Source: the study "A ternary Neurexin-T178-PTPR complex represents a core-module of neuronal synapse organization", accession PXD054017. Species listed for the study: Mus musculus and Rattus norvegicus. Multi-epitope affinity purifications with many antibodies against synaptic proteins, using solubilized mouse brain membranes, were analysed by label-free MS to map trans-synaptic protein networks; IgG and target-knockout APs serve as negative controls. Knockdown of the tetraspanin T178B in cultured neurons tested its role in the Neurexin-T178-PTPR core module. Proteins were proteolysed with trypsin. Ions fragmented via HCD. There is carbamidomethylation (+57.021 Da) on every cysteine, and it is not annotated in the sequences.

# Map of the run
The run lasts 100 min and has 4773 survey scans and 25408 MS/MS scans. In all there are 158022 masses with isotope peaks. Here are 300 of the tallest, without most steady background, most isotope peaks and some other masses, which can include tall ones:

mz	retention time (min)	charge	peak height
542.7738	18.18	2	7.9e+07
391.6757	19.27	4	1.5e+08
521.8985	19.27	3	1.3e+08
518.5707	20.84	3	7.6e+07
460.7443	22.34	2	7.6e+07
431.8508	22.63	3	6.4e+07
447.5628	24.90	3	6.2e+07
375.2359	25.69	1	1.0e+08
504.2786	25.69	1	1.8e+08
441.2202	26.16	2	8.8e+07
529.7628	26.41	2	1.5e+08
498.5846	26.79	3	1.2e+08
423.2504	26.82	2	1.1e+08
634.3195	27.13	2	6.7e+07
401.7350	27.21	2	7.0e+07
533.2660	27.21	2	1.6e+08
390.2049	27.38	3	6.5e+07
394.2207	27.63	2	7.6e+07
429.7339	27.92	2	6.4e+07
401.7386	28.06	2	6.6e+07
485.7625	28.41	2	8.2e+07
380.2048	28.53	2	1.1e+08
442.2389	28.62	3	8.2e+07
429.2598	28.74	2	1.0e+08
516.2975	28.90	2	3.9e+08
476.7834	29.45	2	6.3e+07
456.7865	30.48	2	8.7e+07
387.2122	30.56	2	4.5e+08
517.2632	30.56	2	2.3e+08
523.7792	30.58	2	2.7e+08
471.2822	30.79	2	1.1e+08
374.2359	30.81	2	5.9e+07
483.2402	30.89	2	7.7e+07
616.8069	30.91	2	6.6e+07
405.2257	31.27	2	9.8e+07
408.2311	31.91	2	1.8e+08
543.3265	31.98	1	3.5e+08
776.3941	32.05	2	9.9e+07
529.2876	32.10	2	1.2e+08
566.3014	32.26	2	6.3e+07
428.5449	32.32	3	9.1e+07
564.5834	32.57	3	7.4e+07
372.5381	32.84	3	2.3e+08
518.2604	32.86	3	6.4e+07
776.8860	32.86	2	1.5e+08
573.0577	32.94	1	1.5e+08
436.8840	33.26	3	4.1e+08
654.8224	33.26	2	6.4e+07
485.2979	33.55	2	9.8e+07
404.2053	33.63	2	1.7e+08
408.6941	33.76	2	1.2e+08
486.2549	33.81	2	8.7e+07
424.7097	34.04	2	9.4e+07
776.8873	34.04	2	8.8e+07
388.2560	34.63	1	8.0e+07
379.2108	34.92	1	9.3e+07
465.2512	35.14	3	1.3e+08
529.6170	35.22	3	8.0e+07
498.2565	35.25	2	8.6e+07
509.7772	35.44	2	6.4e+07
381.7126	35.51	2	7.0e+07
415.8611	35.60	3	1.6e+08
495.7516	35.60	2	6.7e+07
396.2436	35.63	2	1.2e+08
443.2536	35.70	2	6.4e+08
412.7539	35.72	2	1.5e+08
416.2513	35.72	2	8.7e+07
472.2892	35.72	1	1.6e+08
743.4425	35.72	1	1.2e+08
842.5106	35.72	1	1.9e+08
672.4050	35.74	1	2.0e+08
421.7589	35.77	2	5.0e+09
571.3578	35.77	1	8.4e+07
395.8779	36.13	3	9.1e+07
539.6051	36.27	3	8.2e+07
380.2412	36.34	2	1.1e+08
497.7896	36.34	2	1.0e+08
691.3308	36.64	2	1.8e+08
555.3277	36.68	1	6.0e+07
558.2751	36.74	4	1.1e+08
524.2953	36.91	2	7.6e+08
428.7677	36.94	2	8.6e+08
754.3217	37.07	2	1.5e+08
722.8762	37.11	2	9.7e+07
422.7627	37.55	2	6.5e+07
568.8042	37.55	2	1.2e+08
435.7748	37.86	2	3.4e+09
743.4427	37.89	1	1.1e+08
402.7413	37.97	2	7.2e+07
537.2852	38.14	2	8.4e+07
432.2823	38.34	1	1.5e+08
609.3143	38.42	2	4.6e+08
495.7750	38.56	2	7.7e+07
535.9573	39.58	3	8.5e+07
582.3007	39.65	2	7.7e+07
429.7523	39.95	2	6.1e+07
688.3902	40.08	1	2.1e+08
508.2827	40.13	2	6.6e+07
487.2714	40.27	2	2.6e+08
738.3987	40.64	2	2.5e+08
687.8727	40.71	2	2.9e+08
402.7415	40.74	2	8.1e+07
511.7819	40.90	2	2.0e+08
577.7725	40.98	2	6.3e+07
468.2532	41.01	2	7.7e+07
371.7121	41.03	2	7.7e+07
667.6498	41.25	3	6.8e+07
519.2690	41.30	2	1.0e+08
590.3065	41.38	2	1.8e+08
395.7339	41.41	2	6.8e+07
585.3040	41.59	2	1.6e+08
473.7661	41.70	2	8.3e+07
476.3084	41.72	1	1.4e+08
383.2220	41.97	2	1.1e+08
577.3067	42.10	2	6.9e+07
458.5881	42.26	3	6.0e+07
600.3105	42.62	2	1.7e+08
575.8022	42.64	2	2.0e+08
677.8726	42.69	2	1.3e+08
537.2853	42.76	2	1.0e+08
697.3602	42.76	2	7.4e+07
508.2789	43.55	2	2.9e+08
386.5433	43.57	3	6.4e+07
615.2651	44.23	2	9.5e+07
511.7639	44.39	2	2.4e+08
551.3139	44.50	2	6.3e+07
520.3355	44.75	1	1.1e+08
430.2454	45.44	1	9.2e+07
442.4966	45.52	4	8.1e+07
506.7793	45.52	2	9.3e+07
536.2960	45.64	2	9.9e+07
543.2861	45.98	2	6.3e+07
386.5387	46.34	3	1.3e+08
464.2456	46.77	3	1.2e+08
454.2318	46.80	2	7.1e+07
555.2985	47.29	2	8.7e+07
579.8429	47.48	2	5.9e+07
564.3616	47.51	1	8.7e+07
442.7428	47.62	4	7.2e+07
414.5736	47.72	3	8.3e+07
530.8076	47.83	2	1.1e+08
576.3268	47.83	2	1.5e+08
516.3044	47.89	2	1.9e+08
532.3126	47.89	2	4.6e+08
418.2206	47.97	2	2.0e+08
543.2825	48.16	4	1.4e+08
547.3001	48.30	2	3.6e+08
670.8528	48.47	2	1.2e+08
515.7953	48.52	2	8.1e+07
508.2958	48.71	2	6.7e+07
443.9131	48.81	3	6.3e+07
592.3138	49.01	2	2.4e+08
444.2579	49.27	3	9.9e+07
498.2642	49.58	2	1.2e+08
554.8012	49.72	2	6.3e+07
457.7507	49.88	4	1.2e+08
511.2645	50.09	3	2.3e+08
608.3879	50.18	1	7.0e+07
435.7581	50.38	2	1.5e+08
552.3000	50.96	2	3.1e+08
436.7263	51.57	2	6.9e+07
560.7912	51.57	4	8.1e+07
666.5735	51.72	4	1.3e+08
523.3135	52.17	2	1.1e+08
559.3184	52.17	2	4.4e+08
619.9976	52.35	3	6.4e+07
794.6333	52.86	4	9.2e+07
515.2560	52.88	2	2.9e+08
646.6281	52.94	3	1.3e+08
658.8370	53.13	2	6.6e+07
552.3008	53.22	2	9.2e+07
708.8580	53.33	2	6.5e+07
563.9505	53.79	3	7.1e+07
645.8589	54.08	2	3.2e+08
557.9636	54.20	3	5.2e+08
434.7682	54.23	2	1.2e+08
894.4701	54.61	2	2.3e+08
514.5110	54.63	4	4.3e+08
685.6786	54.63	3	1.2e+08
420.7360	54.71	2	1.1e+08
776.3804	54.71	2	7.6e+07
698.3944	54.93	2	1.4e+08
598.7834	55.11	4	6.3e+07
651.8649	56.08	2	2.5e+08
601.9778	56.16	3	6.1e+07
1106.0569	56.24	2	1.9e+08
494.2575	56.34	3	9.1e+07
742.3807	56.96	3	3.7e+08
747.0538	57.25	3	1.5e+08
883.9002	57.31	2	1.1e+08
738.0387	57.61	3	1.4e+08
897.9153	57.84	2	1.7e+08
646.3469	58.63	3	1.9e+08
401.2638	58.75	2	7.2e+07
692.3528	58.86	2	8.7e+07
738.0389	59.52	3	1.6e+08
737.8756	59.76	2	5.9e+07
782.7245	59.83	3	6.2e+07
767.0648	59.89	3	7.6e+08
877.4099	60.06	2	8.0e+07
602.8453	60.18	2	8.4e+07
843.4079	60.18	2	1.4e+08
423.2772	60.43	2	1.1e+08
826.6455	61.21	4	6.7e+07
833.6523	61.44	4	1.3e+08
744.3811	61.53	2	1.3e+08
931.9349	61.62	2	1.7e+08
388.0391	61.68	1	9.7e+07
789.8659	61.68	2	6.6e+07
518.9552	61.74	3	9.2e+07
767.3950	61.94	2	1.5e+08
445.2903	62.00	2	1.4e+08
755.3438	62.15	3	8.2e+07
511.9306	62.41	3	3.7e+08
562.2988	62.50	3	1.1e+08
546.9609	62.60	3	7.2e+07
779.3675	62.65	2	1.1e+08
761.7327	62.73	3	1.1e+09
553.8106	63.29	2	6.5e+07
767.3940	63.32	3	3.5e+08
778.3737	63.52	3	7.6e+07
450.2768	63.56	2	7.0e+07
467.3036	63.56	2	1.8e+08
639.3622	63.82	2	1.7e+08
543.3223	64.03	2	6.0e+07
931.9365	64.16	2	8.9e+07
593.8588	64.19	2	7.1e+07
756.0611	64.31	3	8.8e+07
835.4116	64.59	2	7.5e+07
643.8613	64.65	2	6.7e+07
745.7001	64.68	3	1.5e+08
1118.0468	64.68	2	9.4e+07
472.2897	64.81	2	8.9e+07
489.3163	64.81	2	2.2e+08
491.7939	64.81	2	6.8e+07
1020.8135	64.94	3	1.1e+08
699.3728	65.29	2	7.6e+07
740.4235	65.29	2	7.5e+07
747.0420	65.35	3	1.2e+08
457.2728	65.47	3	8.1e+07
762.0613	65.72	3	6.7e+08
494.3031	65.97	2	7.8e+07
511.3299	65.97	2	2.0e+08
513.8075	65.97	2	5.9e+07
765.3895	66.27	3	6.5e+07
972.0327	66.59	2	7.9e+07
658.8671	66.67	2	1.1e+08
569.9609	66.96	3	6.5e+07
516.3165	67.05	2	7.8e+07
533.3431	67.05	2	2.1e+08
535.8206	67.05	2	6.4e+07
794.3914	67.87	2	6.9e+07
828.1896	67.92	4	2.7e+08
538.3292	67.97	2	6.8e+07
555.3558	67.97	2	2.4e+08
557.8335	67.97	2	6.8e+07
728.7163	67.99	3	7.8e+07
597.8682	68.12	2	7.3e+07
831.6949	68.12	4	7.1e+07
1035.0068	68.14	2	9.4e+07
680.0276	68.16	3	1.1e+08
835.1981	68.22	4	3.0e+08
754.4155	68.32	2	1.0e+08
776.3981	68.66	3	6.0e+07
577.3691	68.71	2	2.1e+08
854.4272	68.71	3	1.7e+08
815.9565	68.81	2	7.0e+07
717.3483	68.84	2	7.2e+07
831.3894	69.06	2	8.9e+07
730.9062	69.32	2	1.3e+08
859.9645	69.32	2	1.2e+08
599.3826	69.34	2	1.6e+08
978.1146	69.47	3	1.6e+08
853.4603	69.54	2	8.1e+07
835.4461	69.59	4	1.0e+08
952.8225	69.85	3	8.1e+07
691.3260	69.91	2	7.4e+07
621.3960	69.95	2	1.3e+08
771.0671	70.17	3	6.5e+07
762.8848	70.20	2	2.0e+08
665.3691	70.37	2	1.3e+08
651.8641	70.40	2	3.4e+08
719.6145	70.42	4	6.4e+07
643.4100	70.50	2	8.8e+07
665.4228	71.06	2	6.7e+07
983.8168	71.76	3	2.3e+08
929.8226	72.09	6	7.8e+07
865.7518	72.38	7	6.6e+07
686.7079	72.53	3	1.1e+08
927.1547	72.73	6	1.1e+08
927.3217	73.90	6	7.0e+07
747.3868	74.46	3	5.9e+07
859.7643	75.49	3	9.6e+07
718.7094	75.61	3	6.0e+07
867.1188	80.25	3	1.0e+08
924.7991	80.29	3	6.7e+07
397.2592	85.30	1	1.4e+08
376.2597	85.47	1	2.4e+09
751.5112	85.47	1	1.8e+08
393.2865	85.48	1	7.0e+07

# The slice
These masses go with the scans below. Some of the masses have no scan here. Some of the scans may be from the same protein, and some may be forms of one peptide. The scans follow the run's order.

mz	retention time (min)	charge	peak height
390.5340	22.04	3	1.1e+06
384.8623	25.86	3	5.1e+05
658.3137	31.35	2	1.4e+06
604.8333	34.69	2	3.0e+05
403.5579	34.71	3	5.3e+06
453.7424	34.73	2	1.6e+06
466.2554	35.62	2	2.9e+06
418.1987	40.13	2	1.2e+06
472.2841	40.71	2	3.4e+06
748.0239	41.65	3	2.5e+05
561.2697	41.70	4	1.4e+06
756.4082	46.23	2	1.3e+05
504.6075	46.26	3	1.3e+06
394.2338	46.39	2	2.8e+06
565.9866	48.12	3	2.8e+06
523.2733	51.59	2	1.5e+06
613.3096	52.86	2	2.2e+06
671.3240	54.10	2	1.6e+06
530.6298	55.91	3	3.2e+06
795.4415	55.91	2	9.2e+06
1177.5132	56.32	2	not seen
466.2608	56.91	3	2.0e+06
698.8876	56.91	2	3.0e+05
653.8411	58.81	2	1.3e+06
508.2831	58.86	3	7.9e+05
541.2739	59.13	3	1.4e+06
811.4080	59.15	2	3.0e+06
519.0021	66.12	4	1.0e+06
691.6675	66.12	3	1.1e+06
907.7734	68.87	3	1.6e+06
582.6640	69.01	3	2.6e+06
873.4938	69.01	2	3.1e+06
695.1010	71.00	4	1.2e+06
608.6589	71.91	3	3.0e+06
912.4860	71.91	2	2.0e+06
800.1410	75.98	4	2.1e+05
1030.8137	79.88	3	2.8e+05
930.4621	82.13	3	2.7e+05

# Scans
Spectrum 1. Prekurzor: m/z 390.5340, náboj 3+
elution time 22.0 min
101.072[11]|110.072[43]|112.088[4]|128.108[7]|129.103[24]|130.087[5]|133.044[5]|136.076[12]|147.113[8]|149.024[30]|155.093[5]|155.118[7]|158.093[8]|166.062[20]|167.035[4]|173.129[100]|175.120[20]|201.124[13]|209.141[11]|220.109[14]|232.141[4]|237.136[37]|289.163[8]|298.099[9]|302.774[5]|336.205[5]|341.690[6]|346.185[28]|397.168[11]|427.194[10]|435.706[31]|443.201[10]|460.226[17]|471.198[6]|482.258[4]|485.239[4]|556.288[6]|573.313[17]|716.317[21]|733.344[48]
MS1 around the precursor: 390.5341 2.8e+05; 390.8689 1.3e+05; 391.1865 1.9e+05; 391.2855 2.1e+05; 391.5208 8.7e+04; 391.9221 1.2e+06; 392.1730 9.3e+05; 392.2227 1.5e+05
Suggested sequence: TVVHCLNGGGR 99%
Fragment assignments:
110.072  imm. H
112.088  imm. R-NH3
133.044  imm. C(cam)
158.093  y1-NH3
173.129  a2
175.120  y1
201.124  b2
209.141  internal-VH-CO
232.141  y2
237.136  internal-VH
289.163  y3
298.099  internal-HC
336.205  internal-VVH
346.185  y4
397.168  internal-VHC
427.194  y8-NH3++
435.706  y8++
443.201  y5-NH3
460.226  y5
485.239  y9++
556.288  y6-NH3
573.313  y6
716.317  y7-NH3
733.344  y7

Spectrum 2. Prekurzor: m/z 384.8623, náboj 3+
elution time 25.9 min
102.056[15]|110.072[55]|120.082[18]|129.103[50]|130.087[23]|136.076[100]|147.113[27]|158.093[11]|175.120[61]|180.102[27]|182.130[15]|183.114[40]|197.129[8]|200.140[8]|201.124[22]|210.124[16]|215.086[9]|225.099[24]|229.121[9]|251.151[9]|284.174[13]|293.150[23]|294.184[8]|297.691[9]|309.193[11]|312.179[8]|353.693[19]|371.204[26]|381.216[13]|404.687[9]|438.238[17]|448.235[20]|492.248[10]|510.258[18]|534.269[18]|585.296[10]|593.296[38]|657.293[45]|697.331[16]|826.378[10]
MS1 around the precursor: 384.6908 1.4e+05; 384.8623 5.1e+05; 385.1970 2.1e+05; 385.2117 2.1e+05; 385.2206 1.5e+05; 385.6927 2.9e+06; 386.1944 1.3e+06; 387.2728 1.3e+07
Suggested sequence: QVVEYYSHK 99%
Fragment assignments:
102.056  imm. E
110.072  imm. H
129.103  y1-H2O
130.087  y1-NH3
136.076  imm. Y
147.113  y1
200.140  a2
210.124  b2-H2O
284.174  y2
309.193  b3-H2O
371.204  y3
404.687  y6-H2O++
438.238  b4-H2O
534.269  y4
697.331  y5
826.378  y6

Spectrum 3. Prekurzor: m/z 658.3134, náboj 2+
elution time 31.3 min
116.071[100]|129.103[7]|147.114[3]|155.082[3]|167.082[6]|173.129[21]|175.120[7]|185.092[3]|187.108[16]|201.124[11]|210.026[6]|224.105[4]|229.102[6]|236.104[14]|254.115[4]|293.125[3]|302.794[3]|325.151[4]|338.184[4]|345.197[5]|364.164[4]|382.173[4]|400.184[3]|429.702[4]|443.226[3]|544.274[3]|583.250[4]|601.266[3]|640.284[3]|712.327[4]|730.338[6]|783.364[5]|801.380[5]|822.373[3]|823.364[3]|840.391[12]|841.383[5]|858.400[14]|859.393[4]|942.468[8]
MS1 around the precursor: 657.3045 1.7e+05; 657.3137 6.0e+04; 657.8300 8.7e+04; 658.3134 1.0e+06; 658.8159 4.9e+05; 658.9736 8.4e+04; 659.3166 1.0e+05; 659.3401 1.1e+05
Suggested sequence: SLGGQTGEAGPSSAP 99%
Fragment assignments:
116.071  y1
155.082  internal-GP
167.082  internal-PS-H2O
173.129  a2
185.092  internal-PS
187.108  y2
201.124  b2
443.226  b5
544.274  b6
712.327  b8-H2O
730.338  b8
783.364  b9-H2O
801.380  b9
840.391  b10-H2O
841.383  b10-NH3
858.400  b10

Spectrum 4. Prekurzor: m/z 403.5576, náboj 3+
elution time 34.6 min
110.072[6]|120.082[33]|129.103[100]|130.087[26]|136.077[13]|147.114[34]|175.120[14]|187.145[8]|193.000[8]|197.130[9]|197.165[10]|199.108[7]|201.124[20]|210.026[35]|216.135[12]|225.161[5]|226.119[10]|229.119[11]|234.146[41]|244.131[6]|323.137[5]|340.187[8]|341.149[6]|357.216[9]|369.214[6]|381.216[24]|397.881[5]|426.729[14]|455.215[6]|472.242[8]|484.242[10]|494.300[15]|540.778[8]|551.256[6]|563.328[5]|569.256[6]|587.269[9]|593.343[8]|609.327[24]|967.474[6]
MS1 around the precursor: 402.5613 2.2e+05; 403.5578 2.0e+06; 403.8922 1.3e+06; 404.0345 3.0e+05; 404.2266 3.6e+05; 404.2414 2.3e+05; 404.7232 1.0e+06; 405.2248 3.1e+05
Suggested sequence: KLDDKDLFSK 99%
Fragment assignments:
120.082  imm. F
129.103  y1-H2O
130.087  y1-NH3
147.114  y1
201.124  internal-LD-CO
216.135  y2-H2O
225.161  b2-NH3
229.119  internal-LD
234.146  y2
244.131  internal-DK
340.187  b3-NH3
357.216  b3
369.214  y6++
381.216  y3
397.881  parent-NH3+++
426.729  y7++
455.215  b4-NH3
472.242  b4
484.242  y8++
494.300  y4
609.327  y5
967.474  y8

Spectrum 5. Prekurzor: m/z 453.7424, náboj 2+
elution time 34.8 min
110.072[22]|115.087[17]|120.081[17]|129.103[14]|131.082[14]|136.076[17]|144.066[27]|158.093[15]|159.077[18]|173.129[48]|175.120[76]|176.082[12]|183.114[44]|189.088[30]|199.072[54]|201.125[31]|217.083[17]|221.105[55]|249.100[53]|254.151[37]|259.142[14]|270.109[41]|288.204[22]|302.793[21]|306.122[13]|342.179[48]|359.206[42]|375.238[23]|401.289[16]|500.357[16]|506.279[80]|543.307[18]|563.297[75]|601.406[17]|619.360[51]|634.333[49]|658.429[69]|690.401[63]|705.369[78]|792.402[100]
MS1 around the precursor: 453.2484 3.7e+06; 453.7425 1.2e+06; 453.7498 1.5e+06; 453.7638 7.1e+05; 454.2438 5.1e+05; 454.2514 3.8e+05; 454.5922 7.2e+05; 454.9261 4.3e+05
Suggested sequence: DTALMVTR 99%
Fragment assignments:
158.093  y1-NH3
175.120  y1
189.088  a2
199.072  b2-H2O
217.083  b2
259.142  y2-NH3
270.109  b3-H2O
375.238  y3
506.279  y4
619.360  y5
690.401  y6
Likely co-fragmented peptide: ISAAGFPSR/2 at m/z 453.25, with b2 201.125, y3 359.206, y5 563.297, y6 634.333, y7 705.369, y8 792.402

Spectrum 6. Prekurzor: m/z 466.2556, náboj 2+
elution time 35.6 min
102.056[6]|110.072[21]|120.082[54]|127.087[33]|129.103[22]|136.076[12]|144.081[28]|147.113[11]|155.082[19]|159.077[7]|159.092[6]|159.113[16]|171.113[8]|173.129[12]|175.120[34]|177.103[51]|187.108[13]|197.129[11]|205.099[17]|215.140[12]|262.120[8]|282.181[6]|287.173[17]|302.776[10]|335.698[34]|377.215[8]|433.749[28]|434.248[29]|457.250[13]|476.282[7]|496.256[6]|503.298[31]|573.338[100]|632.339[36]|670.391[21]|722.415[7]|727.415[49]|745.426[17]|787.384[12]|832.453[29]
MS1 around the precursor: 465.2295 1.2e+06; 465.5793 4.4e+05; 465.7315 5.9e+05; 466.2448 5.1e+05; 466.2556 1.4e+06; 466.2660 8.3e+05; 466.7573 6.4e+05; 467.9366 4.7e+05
Suggested sequence: GFGPPVTTR 99%
Fragment assignments:
120.082  imm. F
127.087  internal-GP-CO
155.082  internal-GP
175.120  y1
177.103  a2
197.129  internal-PV
205.099  b2
262.120  b3
287.173  y5++
335.698  y6++
377.215  y3
457.250  parent-H2O++
476.282  y4
573.338  y5
670.391  y6
727.415  y7

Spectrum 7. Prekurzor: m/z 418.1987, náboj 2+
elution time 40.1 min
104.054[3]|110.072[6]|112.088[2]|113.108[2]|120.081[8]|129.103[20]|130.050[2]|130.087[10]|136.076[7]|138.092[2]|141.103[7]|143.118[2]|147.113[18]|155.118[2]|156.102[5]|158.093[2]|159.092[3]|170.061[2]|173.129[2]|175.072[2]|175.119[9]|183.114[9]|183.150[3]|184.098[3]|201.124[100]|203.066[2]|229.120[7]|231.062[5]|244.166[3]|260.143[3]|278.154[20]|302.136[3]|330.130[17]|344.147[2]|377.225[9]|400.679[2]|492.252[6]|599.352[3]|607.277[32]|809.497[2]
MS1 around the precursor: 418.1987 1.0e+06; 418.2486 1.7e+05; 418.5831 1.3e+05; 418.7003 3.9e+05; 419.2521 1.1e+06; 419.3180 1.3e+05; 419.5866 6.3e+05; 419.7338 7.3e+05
Suggested sequence: DLDDVMK 98%
Fragment assignments:
104.054  imm. M
129.103  y1-H2O
130.087  y1-NH3
147.113  y1
201.124  a2
203.066  internal-DD-CO
229.120  b2
231.062  internal-DD
260.143  y2-H2O
278.154  y2
330.130  internal-DDV
344.147  b3
377.225  y3
492.252  y4
607.277  y5

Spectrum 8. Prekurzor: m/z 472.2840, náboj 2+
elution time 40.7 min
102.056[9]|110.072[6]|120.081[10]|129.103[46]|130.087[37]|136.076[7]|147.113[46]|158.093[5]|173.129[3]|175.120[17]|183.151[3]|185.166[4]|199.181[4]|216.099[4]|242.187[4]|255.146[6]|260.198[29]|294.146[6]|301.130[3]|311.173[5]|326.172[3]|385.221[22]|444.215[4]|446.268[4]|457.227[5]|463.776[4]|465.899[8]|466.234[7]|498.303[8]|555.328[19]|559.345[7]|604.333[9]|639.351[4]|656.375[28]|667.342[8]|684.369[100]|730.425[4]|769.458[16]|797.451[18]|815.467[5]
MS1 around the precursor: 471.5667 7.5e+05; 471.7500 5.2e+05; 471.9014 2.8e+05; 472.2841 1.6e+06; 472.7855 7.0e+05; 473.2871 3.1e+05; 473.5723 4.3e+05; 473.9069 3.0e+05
Suggested sequence: RLDLGELK 99%
Fragment assignments:
102.056  imm. E
129.103  y1-H2O
130.087  y1-NH3
147.113  y1
242.187  y2-H2O
260.198  y2
385.221  b3
446.268  y4
463.776  parent-NH3++
498.303  b4
555.328  b5
559.345  y5
656.375  a6
667.342  b6-NH3
684.369  b6
769.458  a7
797.451  b7

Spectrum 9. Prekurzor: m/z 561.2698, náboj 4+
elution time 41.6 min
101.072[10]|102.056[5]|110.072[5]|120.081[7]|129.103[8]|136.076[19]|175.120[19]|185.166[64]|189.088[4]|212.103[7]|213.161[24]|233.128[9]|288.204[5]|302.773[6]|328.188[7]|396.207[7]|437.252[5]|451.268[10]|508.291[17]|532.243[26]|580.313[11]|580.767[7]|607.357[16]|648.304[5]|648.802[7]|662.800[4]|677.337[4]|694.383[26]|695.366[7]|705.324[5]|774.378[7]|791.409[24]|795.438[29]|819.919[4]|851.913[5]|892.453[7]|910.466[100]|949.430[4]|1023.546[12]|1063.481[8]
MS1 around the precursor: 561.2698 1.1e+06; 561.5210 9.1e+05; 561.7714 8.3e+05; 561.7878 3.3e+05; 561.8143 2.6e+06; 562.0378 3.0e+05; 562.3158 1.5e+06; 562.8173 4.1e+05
Suggested sequence: NSCSLHHINPYQPNEYLR 90%
Fragment assignments:
101.072  imm. Q
102.056  imm. E
110.072  imm. H
136.076  imm. Y
175.120  y1
288.204  y2
396.207  y6++
451.268  y3
532.243  b9++
580.313  y4
580.767  b10++
774.378  y6-NH3
791.409  y6
949.430  b8
1063.481  b9
Likely co-fragmented peptide: VLDTSVAYVR/2 at m/z 561.81, with b2 213.161, b3 328.188, y3 437.252, y4 508.291, y5 607.357, y7 795.438, y8 910.466, y9 1023.546

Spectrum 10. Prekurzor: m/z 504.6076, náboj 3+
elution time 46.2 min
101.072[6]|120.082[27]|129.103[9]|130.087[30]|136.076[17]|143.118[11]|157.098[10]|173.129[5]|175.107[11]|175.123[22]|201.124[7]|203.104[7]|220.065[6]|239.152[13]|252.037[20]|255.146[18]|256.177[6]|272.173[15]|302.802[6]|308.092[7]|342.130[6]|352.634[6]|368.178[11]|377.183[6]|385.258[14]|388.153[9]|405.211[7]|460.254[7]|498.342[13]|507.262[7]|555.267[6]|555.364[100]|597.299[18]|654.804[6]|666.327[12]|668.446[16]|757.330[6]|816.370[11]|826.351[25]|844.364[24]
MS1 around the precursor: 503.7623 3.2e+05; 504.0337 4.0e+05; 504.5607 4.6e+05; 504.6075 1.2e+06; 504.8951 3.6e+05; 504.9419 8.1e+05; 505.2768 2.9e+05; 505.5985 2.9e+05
Suggested sequence: VRPEDCSIGLLPR 99%
Fragment assignments:
173.129  internal-SI-CO
201.124  internal-SI
239.152  b2-NH3
255.146  y2-NH3
256.177  b2
272.173  y2
342.130  internal-PED
385.258  y3
498.342  y4
507.262  y9-NH3++
555.364  y5
597.299  b5
668.446  y6
757.330  b6
816.370  a7
826.351  b7-H2O
844.364  b7

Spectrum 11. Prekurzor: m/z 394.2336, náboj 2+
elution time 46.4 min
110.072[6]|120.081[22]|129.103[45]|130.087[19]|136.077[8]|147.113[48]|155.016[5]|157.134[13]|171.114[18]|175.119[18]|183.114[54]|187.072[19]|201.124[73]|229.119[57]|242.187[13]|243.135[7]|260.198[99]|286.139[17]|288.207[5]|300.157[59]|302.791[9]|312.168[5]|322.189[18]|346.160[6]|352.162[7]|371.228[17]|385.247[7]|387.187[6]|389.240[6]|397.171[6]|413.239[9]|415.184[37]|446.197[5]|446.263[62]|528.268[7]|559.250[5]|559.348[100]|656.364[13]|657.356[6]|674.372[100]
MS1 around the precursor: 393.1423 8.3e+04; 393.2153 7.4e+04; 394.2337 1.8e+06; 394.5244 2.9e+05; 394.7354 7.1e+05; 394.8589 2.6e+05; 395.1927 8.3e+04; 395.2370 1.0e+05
Compared with scan 8, the neutral mass is about 156.10 Da lighter. Recurring here: that scan's y1, y2, y4 and y5. Shifted by that mass: scan 8's b3 to 229.119 (b2 here), b6 to 528.268 (b5 here).
Suggested sequence: LDLGELK 98%
Fragment assignments:
129.103  y1-H2O
130.087  y1-NH3
147.113  y1
171.114  internal-LG
187.072  internal-GE
201.124  a2
229.119  b2
242.187  y2-H2O
243.135  internal-EL
260.198  y2
286.139  internal-DLG
300.157  internal-LGE
371.228  y3-H2O
389.240  y3
413.239  internal-LGEL
415.184  internal-DLGE
446.263  y4
528.268  b5
559.348  y5
656.364  y6-H2O
674.372  y6

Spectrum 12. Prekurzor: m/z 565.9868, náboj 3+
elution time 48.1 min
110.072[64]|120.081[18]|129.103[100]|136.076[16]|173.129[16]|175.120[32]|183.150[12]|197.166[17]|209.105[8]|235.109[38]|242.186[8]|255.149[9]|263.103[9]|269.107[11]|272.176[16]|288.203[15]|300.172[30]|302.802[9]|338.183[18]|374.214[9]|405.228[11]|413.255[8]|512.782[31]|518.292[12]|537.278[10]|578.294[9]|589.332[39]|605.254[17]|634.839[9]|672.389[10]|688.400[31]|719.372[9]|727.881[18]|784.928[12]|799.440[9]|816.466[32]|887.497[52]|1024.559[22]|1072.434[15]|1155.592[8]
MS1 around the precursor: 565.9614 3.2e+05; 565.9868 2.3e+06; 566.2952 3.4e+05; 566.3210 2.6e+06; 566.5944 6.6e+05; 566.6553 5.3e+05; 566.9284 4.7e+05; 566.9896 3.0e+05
Suggested sequence: KLWLMHAQVATIER 99%
Fragment assignments:
110.072  imm. H
175.120  y1
209.105  internal-HA
242.186  b2
269.107  internal-MH
272.176  internal-LW-CO
300.172  internal-LW
405.228  b6++
413.255  internal-LWL
512.782  y9++
518.292  y4
578.294  y10++
589.332  y5
634.839  y11++
672.389  b5
688.400  y6
719.372  y12-NH3++
727.881  y12++
799.440  y7-NH3
816.466  y7
887.497  y8
1024.559  y9
1155.592  y10

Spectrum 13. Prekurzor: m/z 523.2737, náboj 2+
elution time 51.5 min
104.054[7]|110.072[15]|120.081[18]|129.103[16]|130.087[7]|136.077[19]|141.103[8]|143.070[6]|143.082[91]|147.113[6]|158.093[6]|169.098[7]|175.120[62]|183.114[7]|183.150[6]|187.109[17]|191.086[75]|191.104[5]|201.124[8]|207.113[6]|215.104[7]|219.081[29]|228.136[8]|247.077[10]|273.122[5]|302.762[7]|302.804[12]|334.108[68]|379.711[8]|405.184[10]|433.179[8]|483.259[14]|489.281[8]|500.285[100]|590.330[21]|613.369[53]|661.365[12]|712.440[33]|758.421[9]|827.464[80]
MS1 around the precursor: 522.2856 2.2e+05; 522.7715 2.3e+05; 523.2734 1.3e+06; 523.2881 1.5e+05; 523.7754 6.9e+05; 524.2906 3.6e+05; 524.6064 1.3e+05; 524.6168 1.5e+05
Suggested sequence: SMDVLPLDR 99%
Fragment assignments:
104.054  imm. M
158.093  y1-NH3
175.120  y1
187.109  internal-DV-CO
191.086  a2
215.104  internal-DV
219.081  b2
247.077  internal-MD
273.122  y2-NH3
334.108  b3
405.184  a4
433.179  b4
483.259  y4-NH3
500.285  y4
613.369  y5
712.440  y6
827.464  y7

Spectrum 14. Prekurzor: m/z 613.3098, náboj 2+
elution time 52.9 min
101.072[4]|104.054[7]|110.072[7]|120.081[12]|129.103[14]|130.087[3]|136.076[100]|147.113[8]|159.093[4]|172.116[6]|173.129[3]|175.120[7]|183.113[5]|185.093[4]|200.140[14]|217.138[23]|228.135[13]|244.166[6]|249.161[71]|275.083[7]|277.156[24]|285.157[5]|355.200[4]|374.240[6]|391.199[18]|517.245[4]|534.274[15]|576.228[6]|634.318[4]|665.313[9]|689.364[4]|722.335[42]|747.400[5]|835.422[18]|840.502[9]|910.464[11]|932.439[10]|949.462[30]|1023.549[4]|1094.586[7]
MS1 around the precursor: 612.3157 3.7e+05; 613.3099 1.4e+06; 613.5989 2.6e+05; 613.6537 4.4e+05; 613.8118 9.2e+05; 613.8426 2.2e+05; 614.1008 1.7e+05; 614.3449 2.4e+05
Suggested sequence: YLNLGMCNLK 80%; else YLNLGMCNIK 15%
The sequence fits with Ile and with Leu.
Fragment assignments, assuming the first:
104.054  imm. M
129.103  y1-H2O
130.087  y1-NH3
136.076  imm. Y
147.113  y1
200.140  internal-LN-CO
228.135  internal-LN
249.161  a2
275.083  internal-CN
277.156  b2
285.157  internal-NLG
374.240  y3
391.199  b3
517.245  y4-NH3
534.274  y4
665.313  y5
722.335  y6
835.422  y7
932.439  y8-NH3
949.462  y8
Likely co-fragmented peptide: MLESPSVAIYIKDESR/3 at m/z 613.32, with y1 175.120, y5 634.318, y6 747.400, y7 910.464, y8 1023.549, y9 1094.586

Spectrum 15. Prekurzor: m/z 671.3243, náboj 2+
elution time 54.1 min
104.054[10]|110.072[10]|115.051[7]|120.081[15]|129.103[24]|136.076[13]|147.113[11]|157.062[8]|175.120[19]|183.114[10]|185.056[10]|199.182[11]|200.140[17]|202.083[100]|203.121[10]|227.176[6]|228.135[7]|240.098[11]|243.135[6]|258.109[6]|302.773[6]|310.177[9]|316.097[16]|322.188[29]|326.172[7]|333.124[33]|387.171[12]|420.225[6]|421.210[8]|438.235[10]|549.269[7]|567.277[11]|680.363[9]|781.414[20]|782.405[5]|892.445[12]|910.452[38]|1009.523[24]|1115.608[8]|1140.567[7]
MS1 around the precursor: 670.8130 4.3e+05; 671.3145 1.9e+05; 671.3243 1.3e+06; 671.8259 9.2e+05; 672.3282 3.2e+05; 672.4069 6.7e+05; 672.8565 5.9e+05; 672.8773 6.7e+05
Suggested sequence: SNMVETLEQYK 99%
Fragment assignments:
104.054  imm. M
129.103  y1-H2O
136.076  imm. Y
147.113  y1
185.056  b2-NH3
202.083  b2
240.098  internal-EQ-H2O
243.135  internal-LE
258.109  internal-EQ
310.177  y2
316.097  b3-NH3
333.124  b3
420.225  y3-H2O
421.210  y3-NH3
438.235  y3
549.269  y4-H2O
567.277  y4
680.363  y5
781.414  y6
892.445  y7-H2O
910.452  y7
1009.523  y8
1140.567  y9

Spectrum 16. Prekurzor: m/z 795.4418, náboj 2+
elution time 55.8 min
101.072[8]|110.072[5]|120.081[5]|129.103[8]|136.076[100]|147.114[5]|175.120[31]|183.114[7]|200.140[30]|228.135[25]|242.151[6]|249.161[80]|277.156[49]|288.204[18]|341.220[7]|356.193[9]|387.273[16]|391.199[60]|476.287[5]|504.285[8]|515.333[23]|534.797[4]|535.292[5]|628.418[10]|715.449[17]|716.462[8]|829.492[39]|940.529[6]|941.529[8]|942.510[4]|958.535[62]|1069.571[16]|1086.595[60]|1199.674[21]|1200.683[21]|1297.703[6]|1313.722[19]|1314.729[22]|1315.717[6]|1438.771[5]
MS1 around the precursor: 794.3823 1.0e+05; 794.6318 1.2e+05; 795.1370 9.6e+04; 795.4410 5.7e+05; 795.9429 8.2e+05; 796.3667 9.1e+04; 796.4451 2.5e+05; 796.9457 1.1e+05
Suggested sequence: YLNLQENSIQVIR 99%
Fragment assignments:
101.072  imm. Q
136.076  imm. Y
175.120  y1
200.140  internal-LN-CO
228.135  internal-LN
242.151  internal-LQ
249.161  a2
277.156  b2
288.204  y2
341.220  internal-LNL
356.193  internal-NLQ
387.273  y3
391.199  b3
476.287  a4
504.285  b4
515.333  y4
534.797  y9-H2O++
535.292  y9-NH3++
628.418  y5
715.449  y6
829.492  y7
940.529  y8-H2O
958.535  y8
1069.571  y9-NH3
1086.595  y9
1199.674  y10
1200.683  y10 isotope
1313.722  y11
1314.729  y11 isotope

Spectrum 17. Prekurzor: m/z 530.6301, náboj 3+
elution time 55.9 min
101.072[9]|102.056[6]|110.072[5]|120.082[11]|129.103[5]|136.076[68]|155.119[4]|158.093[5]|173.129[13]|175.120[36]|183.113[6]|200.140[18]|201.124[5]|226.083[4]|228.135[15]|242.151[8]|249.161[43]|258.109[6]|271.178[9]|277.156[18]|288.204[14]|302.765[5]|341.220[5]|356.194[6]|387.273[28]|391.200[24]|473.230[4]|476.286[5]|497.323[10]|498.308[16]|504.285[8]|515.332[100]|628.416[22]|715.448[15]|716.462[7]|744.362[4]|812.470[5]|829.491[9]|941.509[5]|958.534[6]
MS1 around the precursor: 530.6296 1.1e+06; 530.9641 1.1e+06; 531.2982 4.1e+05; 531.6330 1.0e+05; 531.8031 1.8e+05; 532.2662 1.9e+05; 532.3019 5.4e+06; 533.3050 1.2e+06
The same neutral mass as scan 16, at another charge and at about the same time. Recurring here: that scan's y1, y2, y3, y4, y5, y6, y7 and y8.
Suggested sequence: YLNLQENSIQVIR 99%
Fragment assignments:
101.072  imm. Q
102.056  imm. E
136.076  imm. Y
158.093  y1-NH3
173.129  internal-SI-CO
175.120  y1
183.113  internal-SI-H2O
200.140  internal-LN-CO
201.124  internal-SI
228.135  internal-LN
242.151  internal-LQ
249.161  a2
258.109  internal-QE
271.178  y2-NH3
277.156  b2
288.204  y2
341.220  internal-LNL
356.194  internal-NLQ
387.273  y3
391.200  b3
476.286  a4
497.323  y4-H2O
498.308  y4-NH3
504.285  b4
515.332  y4
628.416  y5
715.448  y6
744.362  b6-NH3
812.470  y7-NH3
829.491  y7
941.509  y8-NH3
958.534  y8

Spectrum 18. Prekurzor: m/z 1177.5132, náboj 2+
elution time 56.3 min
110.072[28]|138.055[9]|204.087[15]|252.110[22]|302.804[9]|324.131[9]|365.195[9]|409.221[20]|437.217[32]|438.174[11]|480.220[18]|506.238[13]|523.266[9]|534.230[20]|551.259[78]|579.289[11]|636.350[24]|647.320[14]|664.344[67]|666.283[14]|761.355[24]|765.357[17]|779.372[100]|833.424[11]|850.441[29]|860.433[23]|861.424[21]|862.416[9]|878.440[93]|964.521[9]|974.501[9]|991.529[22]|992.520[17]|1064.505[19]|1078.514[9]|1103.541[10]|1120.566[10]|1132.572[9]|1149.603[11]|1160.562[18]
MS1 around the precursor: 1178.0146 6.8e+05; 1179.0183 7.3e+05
Suggested sequence: no peptide assigned

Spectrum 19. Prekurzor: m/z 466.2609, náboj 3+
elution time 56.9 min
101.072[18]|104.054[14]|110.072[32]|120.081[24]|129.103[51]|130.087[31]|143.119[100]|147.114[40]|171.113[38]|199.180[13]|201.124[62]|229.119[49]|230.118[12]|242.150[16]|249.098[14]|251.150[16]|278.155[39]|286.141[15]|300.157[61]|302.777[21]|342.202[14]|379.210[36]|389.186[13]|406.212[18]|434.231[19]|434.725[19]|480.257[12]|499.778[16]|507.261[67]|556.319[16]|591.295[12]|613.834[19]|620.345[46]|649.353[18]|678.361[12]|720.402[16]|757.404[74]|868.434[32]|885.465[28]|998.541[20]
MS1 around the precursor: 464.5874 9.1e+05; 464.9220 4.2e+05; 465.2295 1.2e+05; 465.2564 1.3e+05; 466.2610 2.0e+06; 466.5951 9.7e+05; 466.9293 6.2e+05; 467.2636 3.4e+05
Suggested sequence: VADLLQHITQMK 99%
Fragment assignments:
101.072  imm. Q
104.054  imm. M
110.072  imm. H
129.103  y1-H2O
130.087  y1-NH3
143.119  a2
147.114  y1
171.113  b2
201.124  internal-DL-CO
229.119  internal-DL
242.150  internal-LQ
251.150  internal-HI
278.155  y2
286.141  b3
300.157  internal-ADL
342.202  internal-DLL
379.210  y6++
389.186  y3-NH3
406.212  y3
434.231  y7-H2O++
434.725  y7-NH3++
480.257  internal-QHIT
499.778  y8++
507.261  y4
556.319  y9++
613.834  y10++
620.345  y5
649.353  y11++
757.404  y6
868.434  y7-NH3
885.465  y7
998.541  y8

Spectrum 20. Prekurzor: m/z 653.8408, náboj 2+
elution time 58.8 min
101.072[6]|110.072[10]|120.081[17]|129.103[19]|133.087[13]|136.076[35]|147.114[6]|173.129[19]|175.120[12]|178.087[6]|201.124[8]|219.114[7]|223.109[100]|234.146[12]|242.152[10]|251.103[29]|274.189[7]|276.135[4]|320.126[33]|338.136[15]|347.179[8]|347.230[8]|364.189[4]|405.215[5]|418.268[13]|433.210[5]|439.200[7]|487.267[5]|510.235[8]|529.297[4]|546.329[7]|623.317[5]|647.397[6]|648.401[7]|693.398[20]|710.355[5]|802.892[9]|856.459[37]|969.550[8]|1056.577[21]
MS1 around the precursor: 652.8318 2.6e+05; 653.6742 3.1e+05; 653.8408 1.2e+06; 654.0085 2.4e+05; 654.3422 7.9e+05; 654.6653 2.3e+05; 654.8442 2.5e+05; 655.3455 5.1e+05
Suggested sequence: SYSIYFQALSK 99%
Fragment assignments:
101.072  imm. Q
120.081  imm. F
129.103  y1-H2O
136.076  imm. Y
147.114  y1
173.129  internal-SI-CO
201.124  internal-SI
223.109  a2
234.146  y2
251.103  b2
276.135  internal-FQ
320.126  b3-H2O
338.136  b3
347.230  y3
364.189  internal-YSI
418.268  y4
433.210  b4-H2O
439.200  internal-YFQ
510.235  internal-YFQA
529.297  y5-NH3
546.329  y5
693.398  y6
856.459  y7
969.550  y8
1056.577  y9

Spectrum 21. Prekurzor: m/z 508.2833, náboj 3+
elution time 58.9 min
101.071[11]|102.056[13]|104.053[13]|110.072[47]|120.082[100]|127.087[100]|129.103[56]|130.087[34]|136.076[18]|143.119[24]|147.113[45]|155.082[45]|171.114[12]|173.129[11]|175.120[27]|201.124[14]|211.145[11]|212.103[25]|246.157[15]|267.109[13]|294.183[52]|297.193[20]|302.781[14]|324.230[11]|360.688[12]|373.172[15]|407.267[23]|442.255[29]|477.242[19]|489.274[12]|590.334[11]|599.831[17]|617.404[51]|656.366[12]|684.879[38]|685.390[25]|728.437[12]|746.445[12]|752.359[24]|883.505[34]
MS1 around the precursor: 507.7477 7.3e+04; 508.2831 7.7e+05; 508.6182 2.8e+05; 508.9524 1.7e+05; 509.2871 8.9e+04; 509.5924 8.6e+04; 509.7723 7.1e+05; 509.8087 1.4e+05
Suggested sequence: GPGLN(deam)SIHEPLLFK 95%
Fragment assignments:
102.056  imm. E
110.072  imm. H
120.082  imm. F
127.087  a2
129.103  y1-H2O
130.087  y1-NH3
143.119  internal-GL-CO
147.113  y1
155.082  b2
171.114  internal-GL
173.129  internal-SI-CO
201.124  internal-SI
211.145  internal-PL
212.103  b3
267.109  internal-HE
294.183  y2
324.230  internal-PLL
373.172  internal-GLN(deam)S
407.267  y3
442.255  y7++
489.274  y13+++
599.831  y10++
617.404  y5
656.366  y11++
684.879  y12++
728.437  y6-H2O
746.445  y6
883.505  y7

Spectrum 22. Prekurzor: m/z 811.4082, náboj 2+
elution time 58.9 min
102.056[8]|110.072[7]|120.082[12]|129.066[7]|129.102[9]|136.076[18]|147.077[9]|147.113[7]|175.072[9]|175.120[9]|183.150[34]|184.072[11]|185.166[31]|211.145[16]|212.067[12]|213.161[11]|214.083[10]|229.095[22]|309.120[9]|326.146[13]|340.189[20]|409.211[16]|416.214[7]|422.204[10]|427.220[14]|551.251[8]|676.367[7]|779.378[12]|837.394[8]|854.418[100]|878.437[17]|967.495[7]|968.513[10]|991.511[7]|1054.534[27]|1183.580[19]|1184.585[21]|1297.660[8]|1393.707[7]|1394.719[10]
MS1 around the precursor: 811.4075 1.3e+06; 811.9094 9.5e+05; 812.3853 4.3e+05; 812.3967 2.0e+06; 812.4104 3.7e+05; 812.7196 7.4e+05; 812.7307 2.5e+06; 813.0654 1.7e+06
Suggested sequence: NNPIESIPSYAFNR 99%
Fragment assignments:
102.056  imm. E
120.082  imm. F
136.076  imm. Y
175.120  y1
183.150  internal-PI-CO
211.145  internal-PI
212.067  b2-NH3
229.095  b2
309.120  b3-NH3
326.146  b3
340.189  internal-PIE
422.204  b4-NH3
427.220  internal-PIES
551.251  b5-NH3
837.394  y7-NH3
854.418  y7
967.495  y8
1054.534  y9
1183.580  y10
1184.585  y10 isotope
1393.707  y12
1394.719  y12 isotope

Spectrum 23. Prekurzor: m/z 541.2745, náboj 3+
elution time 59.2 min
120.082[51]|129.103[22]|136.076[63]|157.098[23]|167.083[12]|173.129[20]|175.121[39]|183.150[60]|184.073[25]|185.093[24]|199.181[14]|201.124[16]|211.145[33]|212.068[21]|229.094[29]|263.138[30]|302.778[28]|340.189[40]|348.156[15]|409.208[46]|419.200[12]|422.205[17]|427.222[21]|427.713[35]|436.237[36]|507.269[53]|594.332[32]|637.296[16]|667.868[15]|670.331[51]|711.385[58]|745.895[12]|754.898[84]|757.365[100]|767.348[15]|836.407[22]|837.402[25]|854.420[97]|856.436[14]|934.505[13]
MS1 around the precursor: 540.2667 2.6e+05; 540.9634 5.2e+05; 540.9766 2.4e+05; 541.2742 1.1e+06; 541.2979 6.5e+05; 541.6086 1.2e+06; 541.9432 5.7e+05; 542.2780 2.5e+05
The same neutral mass as scan 22, in a different charge state and at about the same time. Recurring here: that scan's b2, y1 and y7.
Suggested sequence: NNPIESIPSYAFNR 99%
Fragment assignments:
120.082  imm. F
136.076  imm. Y
157.098  internal-PS-CO
167.083  internal-PS-H2O
173.129  internal-SI-CO
175.121  y1
183.150  internal-PI-CO
185.093  internal-PS
201.124  internal-SI
211.145  internal-PI
212.068  b2-NH3
229.094  b2
340.189  internal-PIE
348.156  internal-PSY
419.200  y3-NH3
422.205  b4-NH3
427.222  internal-PIES
427.713  y7++
436.237  y3
507.269  y4
637.296  b6-H2O
670.331  y5
757.365  y6
836.407  y7-H2O
837.402  y7-NH3
854.420  y7

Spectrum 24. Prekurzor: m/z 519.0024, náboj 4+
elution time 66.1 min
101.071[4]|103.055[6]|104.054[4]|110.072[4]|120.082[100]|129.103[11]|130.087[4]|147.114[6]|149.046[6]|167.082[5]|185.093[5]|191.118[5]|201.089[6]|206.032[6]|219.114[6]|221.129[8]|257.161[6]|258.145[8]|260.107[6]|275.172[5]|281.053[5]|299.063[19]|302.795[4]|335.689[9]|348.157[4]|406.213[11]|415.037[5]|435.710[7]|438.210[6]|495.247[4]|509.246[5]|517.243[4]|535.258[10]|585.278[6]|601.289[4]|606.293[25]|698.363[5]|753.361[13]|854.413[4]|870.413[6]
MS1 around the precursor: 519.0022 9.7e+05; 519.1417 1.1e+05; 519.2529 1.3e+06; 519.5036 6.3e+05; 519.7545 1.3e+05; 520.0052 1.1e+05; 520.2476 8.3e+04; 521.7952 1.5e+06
Suggested sequence: GKHDFIGDFTTTFAEMQK 99%
Fragment assignments:
101.071  imm. Q
104.054  imm. M
110.072  imm. H
120.082  imm. F
129.103  y1-H2O
130.087  y1-NH3
147.114  y1
191.118  internal-FA-CO
201.089  internal-AE
219.114  internal-FA
257.161  y2-H2O
258.145  y2-NH3
260.107  internal-MQ
275.172  y2
348.157  internal-FAE
406.213  y3
435.710  b8++
438.210  b4
509.246  b9++
517.243  y4-H2O
535.258  y4
585.278  b5
601.289  b11-H2O++
606.293  y5
698.363  b6
753.361  y6
854.413  y7
870.413  b8

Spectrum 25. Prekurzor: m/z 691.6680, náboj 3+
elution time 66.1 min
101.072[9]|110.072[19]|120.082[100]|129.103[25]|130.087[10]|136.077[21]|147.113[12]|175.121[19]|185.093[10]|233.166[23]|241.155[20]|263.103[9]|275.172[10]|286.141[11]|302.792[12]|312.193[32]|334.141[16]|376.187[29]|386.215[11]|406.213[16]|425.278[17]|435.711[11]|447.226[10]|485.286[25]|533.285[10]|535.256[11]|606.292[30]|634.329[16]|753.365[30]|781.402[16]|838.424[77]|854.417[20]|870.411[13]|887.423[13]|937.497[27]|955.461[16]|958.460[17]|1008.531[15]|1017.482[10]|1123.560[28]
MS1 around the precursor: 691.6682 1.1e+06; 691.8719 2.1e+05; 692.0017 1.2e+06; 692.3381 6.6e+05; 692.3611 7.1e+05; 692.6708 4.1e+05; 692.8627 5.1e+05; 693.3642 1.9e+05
Same neutral mass as scan 24, in a different charge state and at about the same time. Recurring here: scan 24's b8++, y1, y2, y3, y4, y5, y6 and y7.
Suggested sequence: GKHDFIGDFTTTFAEMQK 99%
Fragment assignments:
101.072  imm. Q
110.072  imm. H
120.082  imm. F
129.103  y1-H2O
130.087  y1-NH3
147.113  y1
275.172  y2
286.141  internal-IGD
376.187  internal-DFI
406.213  y3
435.711  b8++
535.256  y4
606.292  y5
753.365  y6
854.417  y7
870.411  b8
955.461  y8
1017.482  b9

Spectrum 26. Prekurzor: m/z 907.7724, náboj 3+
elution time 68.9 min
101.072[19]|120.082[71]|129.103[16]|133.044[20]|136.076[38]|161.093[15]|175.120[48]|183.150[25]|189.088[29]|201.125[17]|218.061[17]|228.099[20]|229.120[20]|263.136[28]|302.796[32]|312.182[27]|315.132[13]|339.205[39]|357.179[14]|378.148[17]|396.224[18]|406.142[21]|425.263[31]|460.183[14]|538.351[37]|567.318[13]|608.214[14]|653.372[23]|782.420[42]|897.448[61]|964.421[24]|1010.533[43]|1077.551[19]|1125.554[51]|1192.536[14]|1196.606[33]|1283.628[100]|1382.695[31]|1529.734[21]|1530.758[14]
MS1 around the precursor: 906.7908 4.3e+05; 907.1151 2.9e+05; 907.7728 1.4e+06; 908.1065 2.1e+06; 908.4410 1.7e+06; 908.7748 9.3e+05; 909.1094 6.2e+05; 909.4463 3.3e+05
Suggested sequence: TSGCYGPIQVEFVSADIDEDIIHR 99%
Fragment assignments:
101.072  imm. Q
120.082  imm. F
133.044  imm. C(cam)
136.076  imm. Y
161.093  a2
175.120  y1
189.088  b2
201.125  internal-VE-CO
218.061  internal-GC
228.099  b3-H2O
229.120  internal-VE
312.182  y2
339.205  internal-PIQ
357.179  internal-QVE
378.148  a4
396.224  internal-GPIQ
406.142  b4
425.263  y3
538.351  y4
567.318  internal-PIQVE
608.214  b6-H2O
653.372  y5
782.420  y6
897.448  y7
964.421  b9
1010.533  y8
1125.554  y9
1192.536  b11
1196.606  y10
1283.628  y11
1382.695  y12

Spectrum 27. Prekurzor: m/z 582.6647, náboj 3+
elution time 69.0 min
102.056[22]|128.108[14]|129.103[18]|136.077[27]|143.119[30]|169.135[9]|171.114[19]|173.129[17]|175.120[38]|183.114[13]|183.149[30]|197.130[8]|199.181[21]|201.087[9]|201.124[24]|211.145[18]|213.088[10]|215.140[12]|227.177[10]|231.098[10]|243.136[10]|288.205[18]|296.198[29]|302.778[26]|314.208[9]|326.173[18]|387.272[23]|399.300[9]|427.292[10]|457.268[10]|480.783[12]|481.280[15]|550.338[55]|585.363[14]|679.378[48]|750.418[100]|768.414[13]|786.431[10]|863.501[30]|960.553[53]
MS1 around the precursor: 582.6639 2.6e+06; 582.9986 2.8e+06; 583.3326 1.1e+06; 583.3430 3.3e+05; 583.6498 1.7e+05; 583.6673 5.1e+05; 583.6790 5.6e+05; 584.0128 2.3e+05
Suggested sequence: VTLIETEPLAEYVIR 99%
Fragment assignments:
102.056  imm. E
136.077  imm. Y
173.129  a2
175.120  y1
183.114  b2-H2O
183.149  internal-PL-CO
197.130  internal-TL-H2O
199.181  internal-LI-CO
201.087  internal-AE
201.124  b2
211.145  internal-PL
213.088  internal-ET-H2O
215.140  internal-TL
227.177  internal-LI
231.098  internal-ET
243.136  internal-IE
288.205  y2
296.198  b3-H2O
314.208  b3
387.272  y3
399.300  a4
427.292  b4
457.268  internal-TLIE
480.783  y8++
550.338  y4
679.378  y5
750.418  y6
768.414  b7-H2O
786.431  b7
863.501  y7
960.553  y8

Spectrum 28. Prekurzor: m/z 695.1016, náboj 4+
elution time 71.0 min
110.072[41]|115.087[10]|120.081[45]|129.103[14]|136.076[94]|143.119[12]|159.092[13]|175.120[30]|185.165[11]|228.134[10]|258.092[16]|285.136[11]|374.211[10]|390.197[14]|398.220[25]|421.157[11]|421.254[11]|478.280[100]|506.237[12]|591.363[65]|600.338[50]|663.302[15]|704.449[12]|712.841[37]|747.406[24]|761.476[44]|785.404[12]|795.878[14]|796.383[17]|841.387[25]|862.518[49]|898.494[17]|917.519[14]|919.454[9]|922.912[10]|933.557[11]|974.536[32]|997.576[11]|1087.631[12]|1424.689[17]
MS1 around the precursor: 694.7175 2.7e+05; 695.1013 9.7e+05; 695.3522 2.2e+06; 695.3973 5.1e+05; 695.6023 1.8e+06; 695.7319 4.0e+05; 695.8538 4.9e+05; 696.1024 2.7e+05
Suggested sequence: LFHFTSWPDHGVPCYATGLLGFVR 99%
Fragment assignments:
110.072  imm. H
120.081  imm. F
136.076  imm. Y
159.092  imm. W
175.120  y1
258.092  internal-PC
285.136  internal-FH
398.220  b3
421.157  internal-PCY
421.254  y3
478.280  y4
506.237  internal-PDHGV
591.363  y5
663.302  b11++
704.449  y6
712.841  b12++
761.476  y7
841.387  b14++
862.518  y8
919.454  b7
922.912  b15++
933.557  y9
1424.689  b12

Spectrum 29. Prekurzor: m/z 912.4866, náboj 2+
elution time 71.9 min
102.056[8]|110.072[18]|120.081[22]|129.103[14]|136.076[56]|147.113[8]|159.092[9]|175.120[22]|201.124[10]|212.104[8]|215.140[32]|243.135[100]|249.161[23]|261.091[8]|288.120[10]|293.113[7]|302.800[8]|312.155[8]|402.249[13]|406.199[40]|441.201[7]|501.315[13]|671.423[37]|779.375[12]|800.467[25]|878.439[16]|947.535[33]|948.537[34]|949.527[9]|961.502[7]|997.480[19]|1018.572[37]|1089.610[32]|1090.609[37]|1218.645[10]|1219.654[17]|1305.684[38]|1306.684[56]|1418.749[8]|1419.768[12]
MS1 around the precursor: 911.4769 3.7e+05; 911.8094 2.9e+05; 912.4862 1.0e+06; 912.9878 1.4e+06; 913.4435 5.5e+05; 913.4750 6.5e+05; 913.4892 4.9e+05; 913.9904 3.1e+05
Suggested sequence: LEYISEAAFEGLVNLR 99%
Fragment assignments:
102.056  imm. E
120.081  imm. F
136.076  imm. Y
175.120  y1
201.124  internal-IS
215.140  a2
243.135  b2
288.120  internal-SEA
293.113  internal-EY
402.249  y3
406.199  b3
501.315  y4
671.423  y6
800.467  y7
947.535  y8
948.537  y8 isotope
1018.572  y9
1089.610  y10
1090.609  y10 isotope
1218.645  y11
1305.684  y12
1306.684  y12 isotope

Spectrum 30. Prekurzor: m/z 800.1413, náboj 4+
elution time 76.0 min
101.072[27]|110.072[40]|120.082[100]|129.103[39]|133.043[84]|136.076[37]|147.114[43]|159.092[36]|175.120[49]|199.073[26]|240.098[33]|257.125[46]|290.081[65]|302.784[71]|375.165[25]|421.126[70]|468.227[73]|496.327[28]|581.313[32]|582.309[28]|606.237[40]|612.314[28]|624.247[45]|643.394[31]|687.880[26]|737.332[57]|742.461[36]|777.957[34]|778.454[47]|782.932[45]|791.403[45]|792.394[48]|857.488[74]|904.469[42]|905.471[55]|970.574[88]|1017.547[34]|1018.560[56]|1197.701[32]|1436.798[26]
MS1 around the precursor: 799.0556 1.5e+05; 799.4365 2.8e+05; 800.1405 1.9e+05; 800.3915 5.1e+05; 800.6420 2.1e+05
Suggested sequence: SGTFCAICSVCEMIQQQNIIDVFHIVK 90%
Fragment assignments:
101.072  imm. Q
110.072  imm. H
120.082  imm. F
129.103  y1-H2O
133.043  imm. C(cam)
147.114  y1
375.165  b4-H2O
496.327  y4
606.237  b6-H2O
624.247  b6
643.394  y5
737.332  b7
742.461  y6
782.932  y13-NH3++
857.488  y7
970.574  y8
1197.701  y10
1436.798  y12-NH3

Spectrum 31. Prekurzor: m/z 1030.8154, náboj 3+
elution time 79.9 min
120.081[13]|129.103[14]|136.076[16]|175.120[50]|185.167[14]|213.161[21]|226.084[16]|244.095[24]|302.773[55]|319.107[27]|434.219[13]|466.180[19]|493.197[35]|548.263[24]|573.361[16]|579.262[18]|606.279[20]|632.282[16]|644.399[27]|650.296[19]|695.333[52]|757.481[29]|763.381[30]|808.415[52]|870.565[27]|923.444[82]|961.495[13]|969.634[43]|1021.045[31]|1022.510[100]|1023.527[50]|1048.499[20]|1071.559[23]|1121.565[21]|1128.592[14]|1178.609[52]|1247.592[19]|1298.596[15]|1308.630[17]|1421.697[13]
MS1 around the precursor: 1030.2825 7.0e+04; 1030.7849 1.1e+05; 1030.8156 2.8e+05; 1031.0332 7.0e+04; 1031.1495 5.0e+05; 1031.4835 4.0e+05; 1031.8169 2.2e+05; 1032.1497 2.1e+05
Suggested sequence: TGCFIAIDTMLDMAENEGVVDIFNCVR 99%
Fragment assignments:
120.081  imm. F
175.120  y1
226.084  internal-EN-H2O
244.095  internal-EN
319.107  b3
434.219  y3
466.180  b4
548.263  y4
579.262  b5
632.282  b6-H2O
650.296  b6
695.333  y5
763.381  b7
808.415  y6
923.444  y7
1022.510  y8
1121.565  y9
1178.609  y10
1247.592  y22-H2O++
1421.697  y12

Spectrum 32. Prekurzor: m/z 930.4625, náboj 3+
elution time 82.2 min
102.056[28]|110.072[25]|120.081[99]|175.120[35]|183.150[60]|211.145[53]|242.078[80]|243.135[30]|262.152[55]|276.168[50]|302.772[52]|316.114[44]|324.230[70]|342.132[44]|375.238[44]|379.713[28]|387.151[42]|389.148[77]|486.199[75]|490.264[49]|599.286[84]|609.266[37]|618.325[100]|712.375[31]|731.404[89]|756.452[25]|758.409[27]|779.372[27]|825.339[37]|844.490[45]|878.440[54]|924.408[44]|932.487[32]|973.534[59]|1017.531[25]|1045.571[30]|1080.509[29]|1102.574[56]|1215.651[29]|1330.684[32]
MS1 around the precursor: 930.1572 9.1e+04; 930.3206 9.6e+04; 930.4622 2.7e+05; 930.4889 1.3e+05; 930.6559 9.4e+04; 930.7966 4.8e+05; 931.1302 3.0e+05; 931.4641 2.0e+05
Suggested sequence: (fo)-TGEASQYYILLILTDGVVTDMSDTR 40%
Fragment assignments:
102.056  a1
175.120  y1
276.168  y2
316.114  b3
387.151  b4
609.266  y5
825.339  y7
924.408  y8
1080.509  y10

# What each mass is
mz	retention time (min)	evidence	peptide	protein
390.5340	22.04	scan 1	TVVHCLNGGGR	Ptprt (or a close relative)
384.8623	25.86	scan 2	QVVEYYSHK	Cpne7
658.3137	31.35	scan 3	SLGGQTGEAGPSSAP	Cpne7
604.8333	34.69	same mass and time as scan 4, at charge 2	KLDDKDLFSK	Cpne7
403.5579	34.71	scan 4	KLDDKDLFSK	Cpne7
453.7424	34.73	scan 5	DTALMVTR	Ptprt
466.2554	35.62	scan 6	GFGPPVTTR	Ptprt
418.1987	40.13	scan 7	DLDDVMK	Lrrc4b
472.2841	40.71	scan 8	RLDLGELK	Lrrc4b (or a close relative)
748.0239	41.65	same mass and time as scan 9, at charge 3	NSCSLHHINPYQPNEYLR	Cpne7
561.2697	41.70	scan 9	NSCSLHHINPYQPNEYLR	Cpne7
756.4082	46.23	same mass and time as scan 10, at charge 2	VRPEDCSIGLLPR	Ptprt
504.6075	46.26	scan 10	VRPEDCSIGLLPR	Ptprt
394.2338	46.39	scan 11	LDLGELK	Lrrc4b (or a close relative)
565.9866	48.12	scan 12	KLWLMHAQVATIER	Lrrc4b
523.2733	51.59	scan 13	SMDVLPLDR	Ptprt
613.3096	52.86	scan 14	YLNLGMCNLK (I or L uncertain)	Lrrc4b (or a close relative)
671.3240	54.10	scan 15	SNMVETLEQYK	Ptprt
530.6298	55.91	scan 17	YLNLQENSIQVIR	Lrrc4b
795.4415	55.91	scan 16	YLNLQENSIQVIR	Lrrc4b
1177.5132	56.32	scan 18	no label	-
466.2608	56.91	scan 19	VADLLQHITQMK	Ptprt (or a close relative)
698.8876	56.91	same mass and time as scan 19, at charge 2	VADLLQHITQMK	Ptprt (or a close relative)
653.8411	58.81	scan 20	SYSIYFQALSK	Ptprt
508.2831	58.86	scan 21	GPGLN(deam)SIHEPLLFK	Lrrc4b
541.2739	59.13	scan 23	NNPIESIPSYAFNR	Lrrc4b (or a close relative)
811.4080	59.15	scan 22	NNPIESIPSYAFNR	Lrrc4b (or a close relative)
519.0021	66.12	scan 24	GKHDFIGDFTTTFAEMQK	Cpne7
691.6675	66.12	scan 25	GKHDFIGDFTTTFAEMQK	Cpne7
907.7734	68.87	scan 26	TSGCYGPIQVEFVSADIDEDIIHR	Ptprt
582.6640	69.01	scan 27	VTLIETEPLAEYVIR	Ptprt
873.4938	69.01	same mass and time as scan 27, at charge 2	VTLIETEPLAEYVIR	Ptprt
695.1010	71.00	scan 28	LFHFTSWPDHGVPCYATGLLGFVR	Ptprt
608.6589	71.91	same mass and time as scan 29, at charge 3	LEYISEAAFEGLVNLR	Lrrc4b
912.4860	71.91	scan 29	LEYISEAAFEGLVNLR	Lrrc4b
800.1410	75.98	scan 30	SGTFCAICSVCEMIQQQNIIDVFHIVK	Ptprt
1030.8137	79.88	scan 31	TGCFIAIDTMLDMAENEGVVDIFNCVR	Ptprt
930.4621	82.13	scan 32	(fo)-TGEASQYYILLILTDGVVTDMSDTR (only a guess)	Cpne7, if the peptide is right

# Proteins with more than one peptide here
- Scans 1, 5, 6, 10, 13, 15, 19, 20, 26, 27, 28, 30 and 31: 13 peptides of Receptor-type tyrosine-protein phosphatase T (Ptprt, Q99M80, Mus musculus). These scans cover residues 238-245, 577-585, 704-714, 884-895, 1026-1040, 1057-1080, 1104-1130, 1202-1214, 1221-1229, 1305-1328, 1387-1424 and 1431-1441 of its 1454 residues. 2 of the peptides could also come from a close relative.
- Scans 2, 3, 4, 9, 24 and 25: 5 peptides of Copine-7 (Cpne7, H1UBN0, Rattus norvegicus). These scans cover residues 163-172, 235-252, 321-338, 528-536 and 542-556 of its 556 residues. Scan 32 may belong here too.
- Scans 7, 8, 11, 12, 14, 16, 17, 21, 22, 23 and 29: 9 peptides of Leucine-rich repeat-containing protein 4B (Lrrc4b, P0C192, Mus musculus). These scans cover residues 92-104, 169-182, 188-195, 197-222, 259-272, 565-571 and 684-697 of its 709 residues. 4 of the peptides could also come from a close relative.